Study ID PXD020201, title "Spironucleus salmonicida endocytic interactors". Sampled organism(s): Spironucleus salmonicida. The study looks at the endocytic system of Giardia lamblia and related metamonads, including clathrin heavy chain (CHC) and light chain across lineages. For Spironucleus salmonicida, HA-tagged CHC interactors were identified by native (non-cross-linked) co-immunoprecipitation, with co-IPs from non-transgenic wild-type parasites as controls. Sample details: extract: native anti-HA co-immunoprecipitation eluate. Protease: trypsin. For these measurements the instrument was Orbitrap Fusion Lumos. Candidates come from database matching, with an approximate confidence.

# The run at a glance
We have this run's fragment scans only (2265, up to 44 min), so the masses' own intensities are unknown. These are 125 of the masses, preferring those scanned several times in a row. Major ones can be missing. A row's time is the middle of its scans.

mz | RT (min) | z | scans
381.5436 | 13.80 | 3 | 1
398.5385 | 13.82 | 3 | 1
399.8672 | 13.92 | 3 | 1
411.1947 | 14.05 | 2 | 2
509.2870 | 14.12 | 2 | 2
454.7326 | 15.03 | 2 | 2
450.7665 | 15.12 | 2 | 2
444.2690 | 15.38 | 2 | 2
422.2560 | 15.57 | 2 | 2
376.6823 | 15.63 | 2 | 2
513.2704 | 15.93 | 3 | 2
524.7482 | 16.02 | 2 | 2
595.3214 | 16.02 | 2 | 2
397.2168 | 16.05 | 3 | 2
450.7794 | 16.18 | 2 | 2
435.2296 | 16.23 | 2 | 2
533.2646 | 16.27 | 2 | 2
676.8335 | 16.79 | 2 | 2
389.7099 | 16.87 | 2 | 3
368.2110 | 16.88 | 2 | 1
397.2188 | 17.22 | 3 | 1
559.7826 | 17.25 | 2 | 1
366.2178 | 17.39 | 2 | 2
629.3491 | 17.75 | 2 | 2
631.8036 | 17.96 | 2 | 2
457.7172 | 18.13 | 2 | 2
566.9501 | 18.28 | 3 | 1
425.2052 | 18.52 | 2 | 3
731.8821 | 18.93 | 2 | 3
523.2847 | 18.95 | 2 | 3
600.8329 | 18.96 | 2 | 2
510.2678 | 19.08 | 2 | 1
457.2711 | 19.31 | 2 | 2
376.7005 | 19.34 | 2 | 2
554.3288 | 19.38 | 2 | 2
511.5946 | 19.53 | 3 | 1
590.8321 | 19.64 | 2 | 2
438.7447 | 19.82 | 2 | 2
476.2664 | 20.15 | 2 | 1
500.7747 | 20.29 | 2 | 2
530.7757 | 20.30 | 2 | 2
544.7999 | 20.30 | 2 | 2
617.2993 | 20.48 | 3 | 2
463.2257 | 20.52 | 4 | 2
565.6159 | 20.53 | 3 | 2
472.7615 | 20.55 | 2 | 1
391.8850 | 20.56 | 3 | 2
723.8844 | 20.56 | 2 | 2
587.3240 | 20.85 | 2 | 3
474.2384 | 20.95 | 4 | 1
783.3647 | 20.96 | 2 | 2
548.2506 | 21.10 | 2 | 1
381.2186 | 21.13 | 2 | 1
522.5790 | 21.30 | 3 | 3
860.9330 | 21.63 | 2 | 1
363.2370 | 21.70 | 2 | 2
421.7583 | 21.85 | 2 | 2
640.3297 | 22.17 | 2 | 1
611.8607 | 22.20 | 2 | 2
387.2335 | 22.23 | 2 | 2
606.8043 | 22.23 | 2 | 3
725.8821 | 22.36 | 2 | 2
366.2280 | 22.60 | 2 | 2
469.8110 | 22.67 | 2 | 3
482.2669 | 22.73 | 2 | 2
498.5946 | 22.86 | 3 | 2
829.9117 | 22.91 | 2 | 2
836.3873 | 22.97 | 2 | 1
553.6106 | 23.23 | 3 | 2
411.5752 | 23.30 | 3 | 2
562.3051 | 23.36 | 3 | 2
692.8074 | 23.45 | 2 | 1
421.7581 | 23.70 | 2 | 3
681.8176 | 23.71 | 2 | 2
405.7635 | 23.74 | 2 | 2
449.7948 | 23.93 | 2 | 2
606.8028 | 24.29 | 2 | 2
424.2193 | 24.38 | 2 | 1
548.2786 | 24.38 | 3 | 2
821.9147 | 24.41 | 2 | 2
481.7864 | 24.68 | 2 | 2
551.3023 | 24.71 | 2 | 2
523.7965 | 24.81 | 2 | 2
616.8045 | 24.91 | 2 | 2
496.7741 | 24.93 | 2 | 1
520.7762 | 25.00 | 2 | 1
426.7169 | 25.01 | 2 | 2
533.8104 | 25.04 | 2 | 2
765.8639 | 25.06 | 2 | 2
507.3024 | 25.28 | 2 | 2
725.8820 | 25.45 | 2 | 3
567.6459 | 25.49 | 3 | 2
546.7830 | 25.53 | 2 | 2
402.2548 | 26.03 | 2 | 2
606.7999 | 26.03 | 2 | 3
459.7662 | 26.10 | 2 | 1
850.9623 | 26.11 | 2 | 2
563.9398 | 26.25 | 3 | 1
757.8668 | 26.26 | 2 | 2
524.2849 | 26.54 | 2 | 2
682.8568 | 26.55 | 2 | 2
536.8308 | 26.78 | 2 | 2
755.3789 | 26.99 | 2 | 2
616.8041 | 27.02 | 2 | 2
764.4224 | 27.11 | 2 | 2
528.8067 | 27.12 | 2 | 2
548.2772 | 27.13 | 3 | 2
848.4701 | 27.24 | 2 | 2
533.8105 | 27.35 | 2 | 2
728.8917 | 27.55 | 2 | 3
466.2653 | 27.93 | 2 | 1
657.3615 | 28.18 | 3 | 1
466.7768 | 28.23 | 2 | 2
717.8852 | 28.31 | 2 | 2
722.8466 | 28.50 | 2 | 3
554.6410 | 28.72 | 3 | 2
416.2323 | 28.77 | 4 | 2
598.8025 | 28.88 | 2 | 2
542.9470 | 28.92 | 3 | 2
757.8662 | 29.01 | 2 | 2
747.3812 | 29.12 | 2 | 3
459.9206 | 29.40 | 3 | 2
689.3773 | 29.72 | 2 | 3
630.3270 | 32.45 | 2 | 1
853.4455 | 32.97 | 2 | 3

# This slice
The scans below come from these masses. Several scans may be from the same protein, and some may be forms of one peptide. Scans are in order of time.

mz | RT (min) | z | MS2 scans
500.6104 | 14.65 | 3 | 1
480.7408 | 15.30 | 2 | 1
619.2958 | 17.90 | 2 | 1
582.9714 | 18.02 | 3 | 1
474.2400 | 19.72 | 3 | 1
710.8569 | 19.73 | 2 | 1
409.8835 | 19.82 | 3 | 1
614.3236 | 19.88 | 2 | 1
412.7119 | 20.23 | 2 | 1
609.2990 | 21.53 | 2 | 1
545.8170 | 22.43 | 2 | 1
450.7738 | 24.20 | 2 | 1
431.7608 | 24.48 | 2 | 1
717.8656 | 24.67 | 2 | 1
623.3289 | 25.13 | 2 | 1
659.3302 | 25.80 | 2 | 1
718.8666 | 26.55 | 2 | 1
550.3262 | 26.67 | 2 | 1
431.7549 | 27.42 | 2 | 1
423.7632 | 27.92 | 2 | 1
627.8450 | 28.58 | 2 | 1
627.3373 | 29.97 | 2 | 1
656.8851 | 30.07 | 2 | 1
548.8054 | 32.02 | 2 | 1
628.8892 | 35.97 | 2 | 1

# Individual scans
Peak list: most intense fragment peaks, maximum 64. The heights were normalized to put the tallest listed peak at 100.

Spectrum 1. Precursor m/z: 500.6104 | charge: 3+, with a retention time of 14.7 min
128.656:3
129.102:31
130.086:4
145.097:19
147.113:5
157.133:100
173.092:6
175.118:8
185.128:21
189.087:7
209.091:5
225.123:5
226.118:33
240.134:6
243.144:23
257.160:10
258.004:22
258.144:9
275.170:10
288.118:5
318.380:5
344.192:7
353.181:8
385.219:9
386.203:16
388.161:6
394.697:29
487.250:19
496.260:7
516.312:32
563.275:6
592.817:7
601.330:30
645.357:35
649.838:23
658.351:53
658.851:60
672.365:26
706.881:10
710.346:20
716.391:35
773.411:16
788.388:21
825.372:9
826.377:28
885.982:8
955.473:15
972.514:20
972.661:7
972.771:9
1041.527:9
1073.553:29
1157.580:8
Candidate sequences: {"ALNKTQQAELQQK": 0.99}
Interpreted peaks: y1-H2O 129.102, y1-NH3 130.086, y1 147.113, a2 157.133, b2 185.128, int NK 243.144, y2-H2O 257.160, y2-NH3 258.144, y2 275.170, int NKT 344.192, y3-H2O 385.219, y3-NH3 386.203, y4 516.312, y10-NH3++ 592.817, y10++ 601.330, y5 645.357, y11-NH3++ 649.838, y11++ 658.351, y11++ isotope 658.851, y6 716.391, y8-NH3 955.473, y8 972.514, y9 1073.553

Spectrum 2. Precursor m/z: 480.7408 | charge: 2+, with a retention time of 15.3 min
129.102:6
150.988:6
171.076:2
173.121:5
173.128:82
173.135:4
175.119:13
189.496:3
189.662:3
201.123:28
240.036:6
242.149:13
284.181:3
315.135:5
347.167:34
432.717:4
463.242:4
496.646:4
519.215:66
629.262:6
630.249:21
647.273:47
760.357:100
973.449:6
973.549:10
Candidate sequences: {"TVLQGDGDR": 0.99}
Interpreted peaks: a2 173.128, y1 175.119, b2 201.123, int LQ 242.149, y6-H2O++ 315.135, y3 347.167, y5 519.215, y6-H2O 629.262, y6-NH3 630.249, y6 647.273, y7 760.357

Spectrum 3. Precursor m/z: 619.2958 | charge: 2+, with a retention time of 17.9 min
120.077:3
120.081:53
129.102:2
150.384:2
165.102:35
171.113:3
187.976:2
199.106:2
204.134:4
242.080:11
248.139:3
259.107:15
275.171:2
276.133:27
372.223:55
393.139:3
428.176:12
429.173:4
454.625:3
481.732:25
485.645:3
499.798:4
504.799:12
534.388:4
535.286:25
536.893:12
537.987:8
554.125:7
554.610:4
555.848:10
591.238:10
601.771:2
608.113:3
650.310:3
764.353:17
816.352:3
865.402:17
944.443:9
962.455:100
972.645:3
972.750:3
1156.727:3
Candidate sequences: {"FQPTNDYPAGK": 0.99}
Interpreted peaks: imm(F) 120.081, y1-H2O 129.102, int PT-CO 171.113, int PT 199.106, y2 204.134, a2 248.139, b2-NH3 259.107, y3 275.171, b2 276.133, y4 372.223, int NDY 393.139, int PTND 428.176, y9++ 481.732, y5 535.286, int PTNDY 591.238, y6 650.310, y7 764.353, y8 865.402, y9-H2O 944.443, y9 962.455

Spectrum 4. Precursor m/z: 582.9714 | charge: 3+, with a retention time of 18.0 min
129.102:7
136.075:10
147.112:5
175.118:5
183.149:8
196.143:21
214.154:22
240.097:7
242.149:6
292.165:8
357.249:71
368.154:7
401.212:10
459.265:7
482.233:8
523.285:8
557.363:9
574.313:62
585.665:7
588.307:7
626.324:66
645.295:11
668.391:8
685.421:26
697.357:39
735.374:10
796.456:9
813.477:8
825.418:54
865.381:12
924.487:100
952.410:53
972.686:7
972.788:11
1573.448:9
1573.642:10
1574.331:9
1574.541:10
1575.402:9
Candidate sequences: {"YKEEQQQQQSIPIK": 0.90}
Interpreted peaks: y1-H2O 129.102, imm(Y) 136.075, y1 147.112, b2 292.165, y3 357.249, y5 557.363, y6-NH3 668.391, y6 685.421, y7-NH3 796.456, y7 813.477
Probably co-isolated: QIVQAPQPER, 2+, precursor 583.32. Ions: y1 175.118, b2 242.149, y3 401.212, y5 626.324, y6 697.357, y7 825.418, y8 924.487

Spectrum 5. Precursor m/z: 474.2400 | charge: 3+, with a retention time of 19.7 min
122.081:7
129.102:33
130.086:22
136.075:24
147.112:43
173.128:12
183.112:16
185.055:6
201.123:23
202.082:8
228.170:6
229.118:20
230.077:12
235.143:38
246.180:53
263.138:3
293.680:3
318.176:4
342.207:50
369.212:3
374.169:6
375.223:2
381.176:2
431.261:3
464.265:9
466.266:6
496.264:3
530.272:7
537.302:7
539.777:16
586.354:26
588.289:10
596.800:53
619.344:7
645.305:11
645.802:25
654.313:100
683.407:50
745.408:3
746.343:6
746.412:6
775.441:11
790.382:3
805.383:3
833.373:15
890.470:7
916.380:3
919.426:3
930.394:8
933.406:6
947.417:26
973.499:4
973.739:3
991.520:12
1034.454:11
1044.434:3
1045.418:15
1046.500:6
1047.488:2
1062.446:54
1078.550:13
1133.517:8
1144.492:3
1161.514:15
Candidate sequences: {"IDNSTDRPFEVK": 0.99}
Interpreted peaks: y1-H2O 129.102, y1-NH3 130.086, y1 147.112, a2 201.123, int NS 202.082, y2-H2O 228.170, b2 229.118, int DN 230.077, y2 246.180, int PFE 374.169, y3 375.223, y8++ 496.264, int RPFE 530.272, y9++ 539.777, y10-NH3++ 588.289, y10++ 596.800, y5 619.344, y11-H2O++ 645.305, y11-NH3++ 645.802, y11++ 654.313, y6 775.441, y7 890.470, y8-H2O 973.499, y8 991.520, y9 1078.550

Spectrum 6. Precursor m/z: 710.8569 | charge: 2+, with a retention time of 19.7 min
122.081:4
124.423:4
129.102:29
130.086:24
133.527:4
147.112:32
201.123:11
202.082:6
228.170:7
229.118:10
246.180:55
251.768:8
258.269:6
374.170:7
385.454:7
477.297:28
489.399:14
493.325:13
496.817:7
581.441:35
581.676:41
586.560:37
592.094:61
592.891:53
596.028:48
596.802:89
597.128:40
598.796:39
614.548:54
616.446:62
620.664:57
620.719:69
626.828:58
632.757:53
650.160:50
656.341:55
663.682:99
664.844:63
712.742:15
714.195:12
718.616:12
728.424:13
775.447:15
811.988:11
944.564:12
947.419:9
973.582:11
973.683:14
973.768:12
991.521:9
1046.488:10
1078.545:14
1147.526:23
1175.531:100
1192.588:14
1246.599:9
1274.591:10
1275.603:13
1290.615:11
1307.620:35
Same neutral mass as scan 5, in a different charge state and at about the same time. Recurring here: scan 5's b2, y1, y2, y6, y8, y9 and y10++.
Candidate sequences: {"IDNSTDRPFEVK": 0.99}
Interpreted peaks: y1-H2O 129.102, y1-NH3 130.086, y1 147.112, a2 201.123, y2-H2O 228.170, b2 229.118, y2 246.180, int PFE 374.170, y10++ 596.802, y6 775.447, y8 991.521, b9 1046.488, y9 1078.545, b10 1175.531, y10 1192.588, a11 1246.599, b11 1274.591, b11 isotope 1275.603, y11 1307.620

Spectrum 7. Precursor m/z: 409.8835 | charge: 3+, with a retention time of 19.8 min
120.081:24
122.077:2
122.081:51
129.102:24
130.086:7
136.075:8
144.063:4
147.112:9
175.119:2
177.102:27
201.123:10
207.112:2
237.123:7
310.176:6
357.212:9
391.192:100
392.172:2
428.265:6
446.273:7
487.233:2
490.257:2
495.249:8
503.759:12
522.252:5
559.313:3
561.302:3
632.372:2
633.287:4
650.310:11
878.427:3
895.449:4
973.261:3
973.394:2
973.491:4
Candidate sequences: {"GFKLDQQTYK": 0.99}
Interpreted peaks: imm(F) 120.081, y1-H2O 129.102, y1-NH3 130.086, imm(Y) 136.075, y1 147.112, a2 177.102, y2 310.176, int KLD 357.212, b4-H2O 428.265, b4 446.273, y8-NH3++ 503.759, y4-NH3 522.252, b5 561.302, y5-NH3 650.310, y7-NH3 878.427, y7 895.449

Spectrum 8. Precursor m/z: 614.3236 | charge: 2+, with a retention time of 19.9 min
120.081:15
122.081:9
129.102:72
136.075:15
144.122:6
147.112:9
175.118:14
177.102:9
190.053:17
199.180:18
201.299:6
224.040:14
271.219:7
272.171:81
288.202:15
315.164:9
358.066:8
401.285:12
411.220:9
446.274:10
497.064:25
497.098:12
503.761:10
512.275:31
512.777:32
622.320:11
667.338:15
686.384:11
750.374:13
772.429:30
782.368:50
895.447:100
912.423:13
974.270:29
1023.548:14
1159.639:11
The same neutral mass as scan 7, at another charge and at about the same time. Recurring here: that scan's b4, y1 and y7.
Candidate sequences: {"GFKLDQQTYK": 0.99}
Interpreted peaks: imm(F) 120.081, y1-H2O 129.102, imm(Y) 136.075, y1 147.112, a2 177.102, y3 411.220, b4 446.274, y8-NH3++ 503.761, y8++ 512.275, y8++ isotope 512.777, y5 667.338, y6 782.368, y7 895.447, y8 1023.548

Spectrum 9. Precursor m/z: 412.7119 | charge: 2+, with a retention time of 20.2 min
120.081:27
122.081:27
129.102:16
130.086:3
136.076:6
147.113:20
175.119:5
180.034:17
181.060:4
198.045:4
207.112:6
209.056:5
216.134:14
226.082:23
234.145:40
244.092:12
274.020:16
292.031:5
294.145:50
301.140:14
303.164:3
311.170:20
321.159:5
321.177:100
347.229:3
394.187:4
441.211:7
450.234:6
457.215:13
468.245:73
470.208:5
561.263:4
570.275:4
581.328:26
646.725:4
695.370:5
Candidate sequences: {"ENIFSSK": 0.99}
Interpreted peaks: imm(F) 120.081, y1-H2O 129.102, y1-NH3 130.086, y1 147.113, y2-H2O 216.134, b2-H2O 226.082, y2 234.145, b2 244.092, y3-H2O 303.164, y3 321.177, y4-H2O 450.234, y4 468.245, y5 581.328, y6 695.370

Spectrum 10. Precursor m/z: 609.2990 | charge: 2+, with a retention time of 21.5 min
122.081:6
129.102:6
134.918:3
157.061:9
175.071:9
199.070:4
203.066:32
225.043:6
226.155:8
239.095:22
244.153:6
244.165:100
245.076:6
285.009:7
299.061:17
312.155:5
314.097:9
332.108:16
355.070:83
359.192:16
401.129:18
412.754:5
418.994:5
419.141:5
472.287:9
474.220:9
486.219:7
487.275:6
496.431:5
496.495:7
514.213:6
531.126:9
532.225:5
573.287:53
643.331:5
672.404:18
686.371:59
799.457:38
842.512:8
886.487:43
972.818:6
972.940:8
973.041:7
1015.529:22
Candidate sequences: {"SDESLIVDDPK": 0.99}
Interpreted peaks: y1-H2O 129.102, a2 175.071, b2 203.066, y2-H2O 226.155, y2 244.165, int DE 245.076, b3-H2O 314.097, b3 332.108, y3 359.192, b4-H2O 401.129, b4 419.141, y4 474.220, b5-H2O 514.213, b5 532.225, y5 573.287, y6 686.371, y7 799.457, y8 886.487, y9 1015.529

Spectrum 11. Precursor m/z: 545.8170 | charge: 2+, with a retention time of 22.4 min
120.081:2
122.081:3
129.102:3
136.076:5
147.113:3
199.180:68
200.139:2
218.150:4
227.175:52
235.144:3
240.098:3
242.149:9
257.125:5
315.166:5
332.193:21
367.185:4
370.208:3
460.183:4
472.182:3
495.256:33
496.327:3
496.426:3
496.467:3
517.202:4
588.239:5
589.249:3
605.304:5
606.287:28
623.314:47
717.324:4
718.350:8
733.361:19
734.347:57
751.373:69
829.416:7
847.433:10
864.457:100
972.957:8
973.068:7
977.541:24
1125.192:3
Candidate sequences: {"LLIQQYNAK": 0.99}
Interpreted peaks: y1-H2O 129.102, imm(Y) 136.076, y1 147.113, a2 199.180, y2-H2O 200.139, y2 218.150, b2 227.175, int IQ 242.149, int QQ 257.125, y3-NH3 315.166, y3 332.193, int IQQ 370.208, y4 495.256, y5-NH3 606.287, y5 623.314, y6-NH3 734.347, y6 751.373, y7-NH3 847.433, y7 864.457, y8 977.541

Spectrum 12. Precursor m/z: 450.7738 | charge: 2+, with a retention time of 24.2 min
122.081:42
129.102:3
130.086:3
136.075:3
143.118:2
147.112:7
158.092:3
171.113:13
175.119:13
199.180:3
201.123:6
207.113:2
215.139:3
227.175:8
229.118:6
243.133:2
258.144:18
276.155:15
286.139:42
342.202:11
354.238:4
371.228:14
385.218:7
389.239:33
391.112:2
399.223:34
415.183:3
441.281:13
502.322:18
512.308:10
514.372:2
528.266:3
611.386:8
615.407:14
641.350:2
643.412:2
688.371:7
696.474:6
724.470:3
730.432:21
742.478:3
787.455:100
Candidate sequences: {"IGDIIIEK": 0.99}
Interpreted peaks: y1-H2O 129.102, y1-NH3 130.086, a2 143.118, y1 147.112, b2 171.113, int II-CO 199.180, int DI-CO 201.123, int IE-CO 215.139, int II 227.175, int DI 229.118, int IE 243.133, a3 258.144, y2 276.155, b3 286.139, int DII 342.202, y3-H2O 371.228, y3 389.239, b4 399.223, y4 502.322, b5 512.308, y5 615.407, y6 730.432, y7 787.455

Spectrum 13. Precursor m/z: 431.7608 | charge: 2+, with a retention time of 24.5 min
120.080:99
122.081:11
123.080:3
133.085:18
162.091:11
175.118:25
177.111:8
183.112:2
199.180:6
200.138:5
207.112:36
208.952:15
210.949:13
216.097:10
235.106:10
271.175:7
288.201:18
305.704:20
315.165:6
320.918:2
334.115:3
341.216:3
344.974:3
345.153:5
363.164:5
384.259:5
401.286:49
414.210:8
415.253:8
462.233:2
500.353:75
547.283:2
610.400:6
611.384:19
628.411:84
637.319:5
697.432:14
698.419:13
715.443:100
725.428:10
Candidate sequences: {"FSQVLLR": 0.99}
Interpreted peaks: imm(F) 120.080, y1 175.118, a2 207.112, int SQ 216.097, b2 235.106, y2-NH3 271.175, y2 288.201, int SQV 315.165, int QVL 341.216, b3-H2O 345.153, b3 363.164, y3-NH3 384.259, y3 401.286, b4 462.233, y4 500.353, y5-NH3 611.384, y5 628.411, y6-H2O 697.432, y6-NH3 698.419, y6 715.443

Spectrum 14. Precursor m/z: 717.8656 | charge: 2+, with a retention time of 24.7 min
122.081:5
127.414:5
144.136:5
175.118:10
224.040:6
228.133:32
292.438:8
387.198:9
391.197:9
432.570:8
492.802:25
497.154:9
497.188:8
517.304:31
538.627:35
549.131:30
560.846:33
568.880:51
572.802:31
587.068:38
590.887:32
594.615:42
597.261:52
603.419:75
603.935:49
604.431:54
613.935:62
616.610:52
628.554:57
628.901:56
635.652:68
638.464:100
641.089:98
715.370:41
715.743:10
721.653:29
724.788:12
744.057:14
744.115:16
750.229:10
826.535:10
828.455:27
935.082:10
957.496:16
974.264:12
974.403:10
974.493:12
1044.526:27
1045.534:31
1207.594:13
Candidate sequences: {"INYSEISIQPDR": 0.90}
Interpreted peaks: y1 175.118, b2 228.133, y3 387.198, b3 391.197, y6 715.370, y7 828.455, y8 957.496, y9 1044.526, y9 isotope 1045.534, y10 1207.594

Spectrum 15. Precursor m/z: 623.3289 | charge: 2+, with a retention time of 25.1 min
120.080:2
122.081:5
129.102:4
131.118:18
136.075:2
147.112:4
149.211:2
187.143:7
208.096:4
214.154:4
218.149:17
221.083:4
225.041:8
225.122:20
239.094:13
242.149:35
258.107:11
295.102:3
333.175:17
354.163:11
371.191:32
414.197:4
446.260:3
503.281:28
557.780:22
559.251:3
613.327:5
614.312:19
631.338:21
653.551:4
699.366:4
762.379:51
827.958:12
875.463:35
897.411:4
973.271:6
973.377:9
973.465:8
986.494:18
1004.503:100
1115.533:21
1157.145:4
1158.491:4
Candidate sequences: {"IQELMQGLDAK": 0.99}
Interpreted peaks: y1-H2O 129.102, y1 147.112, a2 214.154, y2 218.149, b2-NH3 225.122, b2 242.149, int QE 258.107, y3 333.175, b3-NH3 354.163, b3 371.191, int QGLD 414.197, y4 446.260, y5 503.281, y10-H2O++ 557.780, y6-H2O 613.327, y6 631.338, y7 762.379, y8 875.463, y9-H2O 986.494, y9 1004.503, y10-NH3 1115.533

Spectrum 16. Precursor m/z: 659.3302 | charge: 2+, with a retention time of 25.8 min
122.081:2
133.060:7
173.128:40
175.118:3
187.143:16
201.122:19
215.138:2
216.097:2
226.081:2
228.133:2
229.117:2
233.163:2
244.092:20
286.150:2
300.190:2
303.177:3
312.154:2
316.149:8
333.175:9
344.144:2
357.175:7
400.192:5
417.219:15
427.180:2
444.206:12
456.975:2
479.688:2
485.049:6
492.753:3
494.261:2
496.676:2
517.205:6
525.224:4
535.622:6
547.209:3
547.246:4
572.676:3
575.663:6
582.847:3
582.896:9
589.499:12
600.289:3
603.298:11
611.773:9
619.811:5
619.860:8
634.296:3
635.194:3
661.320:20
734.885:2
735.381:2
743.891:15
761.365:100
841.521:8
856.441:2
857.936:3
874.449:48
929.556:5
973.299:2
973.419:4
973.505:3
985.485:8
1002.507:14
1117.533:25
Candidate sequences: {"SLDQLTGWNQR": 0.99}
Interpreted peaks: a2 173.128, y1 175.118, int LT-CO 187.143, b2 201.122, int LT 215.138, int DQ-CO 216.097, int LD 229.117, int DQ 244.092, y2-NH3 286.150, y2 303.177, b3 316.149, int LDQ 357.175, y3-NH3 400.192, y3 417.219, b4-NH3 427.180, b4 444.206, y8-H2O++ 492.753, y4 603.298, y6 761.365, y7-H2O 856.441, y7 874.449, y8-NH3 985.485, y8 1002.507, y9 1117.533

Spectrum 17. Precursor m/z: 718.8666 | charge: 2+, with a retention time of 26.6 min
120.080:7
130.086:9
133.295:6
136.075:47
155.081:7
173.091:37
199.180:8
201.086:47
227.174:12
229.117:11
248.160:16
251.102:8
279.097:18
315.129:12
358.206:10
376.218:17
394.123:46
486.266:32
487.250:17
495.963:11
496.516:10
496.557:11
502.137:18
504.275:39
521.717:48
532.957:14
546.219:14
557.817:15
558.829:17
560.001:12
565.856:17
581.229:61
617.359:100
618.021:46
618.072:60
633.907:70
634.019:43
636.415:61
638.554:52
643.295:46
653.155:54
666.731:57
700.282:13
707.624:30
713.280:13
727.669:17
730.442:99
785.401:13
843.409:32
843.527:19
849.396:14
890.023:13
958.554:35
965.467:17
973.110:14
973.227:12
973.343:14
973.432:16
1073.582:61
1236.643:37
Candidate sequences: {"AEYDDLLLQQTK": 0.99}
Interpreted peaks: y1-NH3 130.086, imm(Y) 136.075, a2 173.091, b2 201.086, y2 248.160, y3-H2O 358.206, y3 376.218, int YDD 394.123, y4-H2O 486.266, y4-NH3 487.250, y4 504.275, y5 617.359, y6 730.442, y7 843.527, y8 958.554, y9 1073.582, y10 1236.643

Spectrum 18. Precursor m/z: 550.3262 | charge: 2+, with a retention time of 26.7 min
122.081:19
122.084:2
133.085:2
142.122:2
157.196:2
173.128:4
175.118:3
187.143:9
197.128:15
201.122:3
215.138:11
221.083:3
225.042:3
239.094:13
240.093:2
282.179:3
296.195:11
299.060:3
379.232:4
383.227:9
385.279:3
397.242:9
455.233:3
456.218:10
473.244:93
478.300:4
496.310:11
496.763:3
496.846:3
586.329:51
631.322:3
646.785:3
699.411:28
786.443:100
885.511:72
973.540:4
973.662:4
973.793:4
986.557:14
Candidate sequences: {"ITVSLIPSNR": 0.99}
Interpreted peaks: int TV-CO 173.128, y1 175.118, a2 187.143, b2-H2O 197.128, int TV 201.122, b2 215.138, b3-H2O 296.195, b4-H2O 383.227, y4-H2O 455.233, y4-NH3 456.218, y4 473.244, b5-H2O 496.310, y5 586.329, y6 699.411, y7 786.443, y8 885.511, y9 986.557

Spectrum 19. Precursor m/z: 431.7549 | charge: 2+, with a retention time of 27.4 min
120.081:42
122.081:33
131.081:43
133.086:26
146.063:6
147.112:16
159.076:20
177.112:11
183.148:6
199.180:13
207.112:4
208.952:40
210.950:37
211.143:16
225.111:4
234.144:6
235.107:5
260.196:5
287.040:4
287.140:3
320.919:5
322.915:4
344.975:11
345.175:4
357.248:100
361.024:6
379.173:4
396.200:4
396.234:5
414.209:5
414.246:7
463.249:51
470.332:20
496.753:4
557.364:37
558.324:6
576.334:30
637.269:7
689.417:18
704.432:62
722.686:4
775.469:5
Candidate sequences: {"SAFSIPLK": 0.99}
Interpreted peaks: imm(F) 120.081, a2 131.081, y1 147.112, b2 159.076, int IP-CO 183.148, int FS-CO 207.112, int IP 211.143, int FS 235.107, y2 260.196, y3 357.248, y4 470.332, y5 557.364, y6 704.432, y7 775.469

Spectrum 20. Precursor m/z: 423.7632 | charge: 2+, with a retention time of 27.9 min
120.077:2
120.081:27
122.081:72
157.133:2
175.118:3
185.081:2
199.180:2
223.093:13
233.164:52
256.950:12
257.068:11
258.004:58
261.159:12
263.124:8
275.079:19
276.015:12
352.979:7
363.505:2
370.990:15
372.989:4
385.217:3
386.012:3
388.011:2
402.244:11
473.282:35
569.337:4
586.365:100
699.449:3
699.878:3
Candidate sequences: {"FILAINR": 0.99}
Interpreted peaks: imm(F) 120.081, y1 175.118, a2 233.164, b2 261.159, y3-NH3 385.217, y3 402.244, y4 473.282, y5-NH3 569.337, y5 586.365, y6 699.449

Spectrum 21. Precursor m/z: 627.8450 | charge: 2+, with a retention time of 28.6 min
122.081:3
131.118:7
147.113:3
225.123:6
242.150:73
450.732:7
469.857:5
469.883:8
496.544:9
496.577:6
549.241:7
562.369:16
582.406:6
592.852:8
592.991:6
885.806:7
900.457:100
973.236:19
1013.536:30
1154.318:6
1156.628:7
Candidate sequences: {"IQIPLNNWEK": 0.75}
Interpreted peaks: y1 147.113, b2-NH3 225.123, b2 242.150, y7++ 450.732, y7 900.457, y8 1013.536

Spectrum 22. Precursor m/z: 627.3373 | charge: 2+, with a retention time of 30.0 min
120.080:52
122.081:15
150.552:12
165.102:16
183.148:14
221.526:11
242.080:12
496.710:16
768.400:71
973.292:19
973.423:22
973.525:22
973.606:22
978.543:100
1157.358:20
Candidate sequences: {"FQPLFAQQFK": 0.60}
Interpreted peaks: imm(F) 120.080, y6 768.400, y8 978.543

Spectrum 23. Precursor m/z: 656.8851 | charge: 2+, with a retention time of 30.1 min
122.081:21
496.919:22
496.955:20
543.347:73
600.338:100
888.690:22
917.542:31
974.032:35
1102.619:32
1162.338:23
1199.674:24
Candidate sequences: {"IPGQFNIPVSIK": 0.90}
Interpreted peaks: y5 543.347, y11++ 600.338, y8 917.542, y10 1102.619, y11 1199.674

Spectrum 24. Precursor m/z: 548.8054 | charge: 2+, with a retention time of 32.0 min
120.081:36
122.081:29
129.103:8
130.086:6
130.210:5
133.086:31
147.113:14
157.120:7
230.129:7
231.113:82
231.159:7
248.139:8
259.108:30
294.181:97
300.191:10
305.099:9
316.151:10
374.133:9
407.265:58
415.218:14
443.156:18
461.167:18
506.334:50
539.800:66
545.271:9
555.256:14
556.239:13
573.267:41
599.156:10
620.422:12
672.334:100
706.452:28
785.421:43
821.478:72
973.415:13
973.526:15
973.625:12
Candidate sequences: {"QFDSLVIFK": 0.99}
Interpreted peaks: imm(F) 120.081, y1-H2O 129.103, y1-NH3 130.086, y1 147.113, a2 248.139, b2-NH3 259.108, y2 294.181, int SLV 300.191, int DSL 316.151, b3-NH3 374.133, y3 407.265, int DSLV 415.218, b4-NH3 461.167, y4 506.334, p-H2O++ 539.800, b5-H2O 573.267, b6-H2O 672.334, y6 706.452, b7-H2O 785.421, y7 821.478

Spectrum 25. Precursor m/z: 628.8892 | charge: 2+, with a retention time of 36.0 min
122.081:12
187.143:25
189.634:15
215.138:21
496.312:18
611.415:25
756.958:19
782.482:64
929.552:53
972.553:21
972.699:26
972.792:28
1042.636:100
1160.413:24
Candidate sequences: {"TILFGNPLLIR": 0.90}
Interpreted peaks: a2 187.143, b2 215.138, y5 611.415, y7 782.482, y8 929.552, y9 1042.636

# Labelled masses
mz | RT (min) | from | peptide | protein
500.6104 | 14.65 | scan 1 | ALNKTQQAELQQK | Hydin-like protein (V6LPU5)
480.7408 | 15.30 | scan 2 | TVLQGDGDR | Hydin-like protein (V6LPU5)
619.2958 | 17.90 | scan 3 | FQPTNDYPAGK | Hydin-like protein (V6LPU5)
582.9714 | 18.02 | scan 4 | YKEEQQQQQSIPIK | Hydin-like protein (V6LPU5)
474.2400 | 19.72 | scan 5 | IDNSTDRPFEVK | Hydin-like protein (V6LPU5)
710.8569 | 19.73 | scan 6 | IDNSTDRPFEVK | Hydin-like protein (V6LPU5)
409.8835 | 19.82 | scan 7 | GFKLDQQTYK | Hydin-like protein (V6LPU5)
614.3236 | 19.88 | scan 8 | GFKLDQQTYK | Hydin-like protein (V6LPU5)
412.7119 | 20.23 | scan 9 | ENIFSSK | Hydin-like protein (V6LPU5)
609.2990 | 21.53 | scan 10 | SDESLIVDDPK | Hydin-like protein (V6LPU5)
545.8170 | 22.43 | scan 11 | LLIQQYNAK | Hydin-like protein (V6LPU5)
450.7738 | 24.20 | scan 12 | IGDIIIEK | Hydin-like protein (V6LPU5)
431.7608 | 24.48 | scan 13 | FSQVLLR | Hydin-like protein (V6LPU5)
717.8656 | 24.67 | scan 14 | INYSEISIQPDR | Hydin-like protein (V6LPU5)
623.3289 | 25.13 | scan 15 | IQELMQGLDAK | Hydin-like protein (V6LPU5)
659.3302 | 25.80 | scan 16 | SLDQLTGWNQR | Hydin-like protein (V6LPU5)
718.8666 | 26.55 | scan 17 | AEYDDLLLQQTK | Hydin-like protein (V6LPU5)
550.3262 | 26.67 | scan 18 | ITVSLIPSNR | Hydin-like protein (V6LPU5)
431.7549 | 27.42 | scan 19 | SAFSIPLK | Hydin-like protein (V6LPU5)
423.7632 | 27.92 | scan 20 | FILAINR | Hydin-like protein (V6LPU5)
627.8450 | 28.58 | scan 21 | IQIPLNNWEK (uncertain) | Hydin-like protein (V6LPU5), if the peptide is right
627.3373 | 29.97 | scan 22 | FQPLFAQQFK (uncertain) | Hydin-like protein (V6LPU5), if the peptide is right
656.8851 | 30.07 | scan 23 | IPGQFNIPVSIK | Hydin-like protein (V6LPU5)
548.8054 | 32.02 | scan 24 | QFDSLVIFK | Hydin-like protein (V6LPU5)
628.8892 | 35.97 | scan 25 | TILFGNPLLIR | Hydin-like protein (V6LPU5)

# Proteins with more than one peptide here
- Scans 1, 2, 3, 4, 5, 6, 7, 8, 9, 10, 11, 12, 13, 14, 15, 16, 17, 18, 19, 20, 23, 24 and 25: 21 peptides of Hydin-like protein (SS50377_14303, V6LPU5). These scans cover residues 496-505, 882-890, 1102-1109, 1135-1146, 1850-1863, 2146-2152, 2178-2184, 2308-2320, 2415-2424, 2511-2521, 2773-2781, 2993-3004, 3038-3044, 3391-3401, 3721-3731, 3771-3782, 4561-4571, 4715-4725, 4783-4803 and 5197-5204 of its 5247 residues. Scans 21 and 22 may belong here too.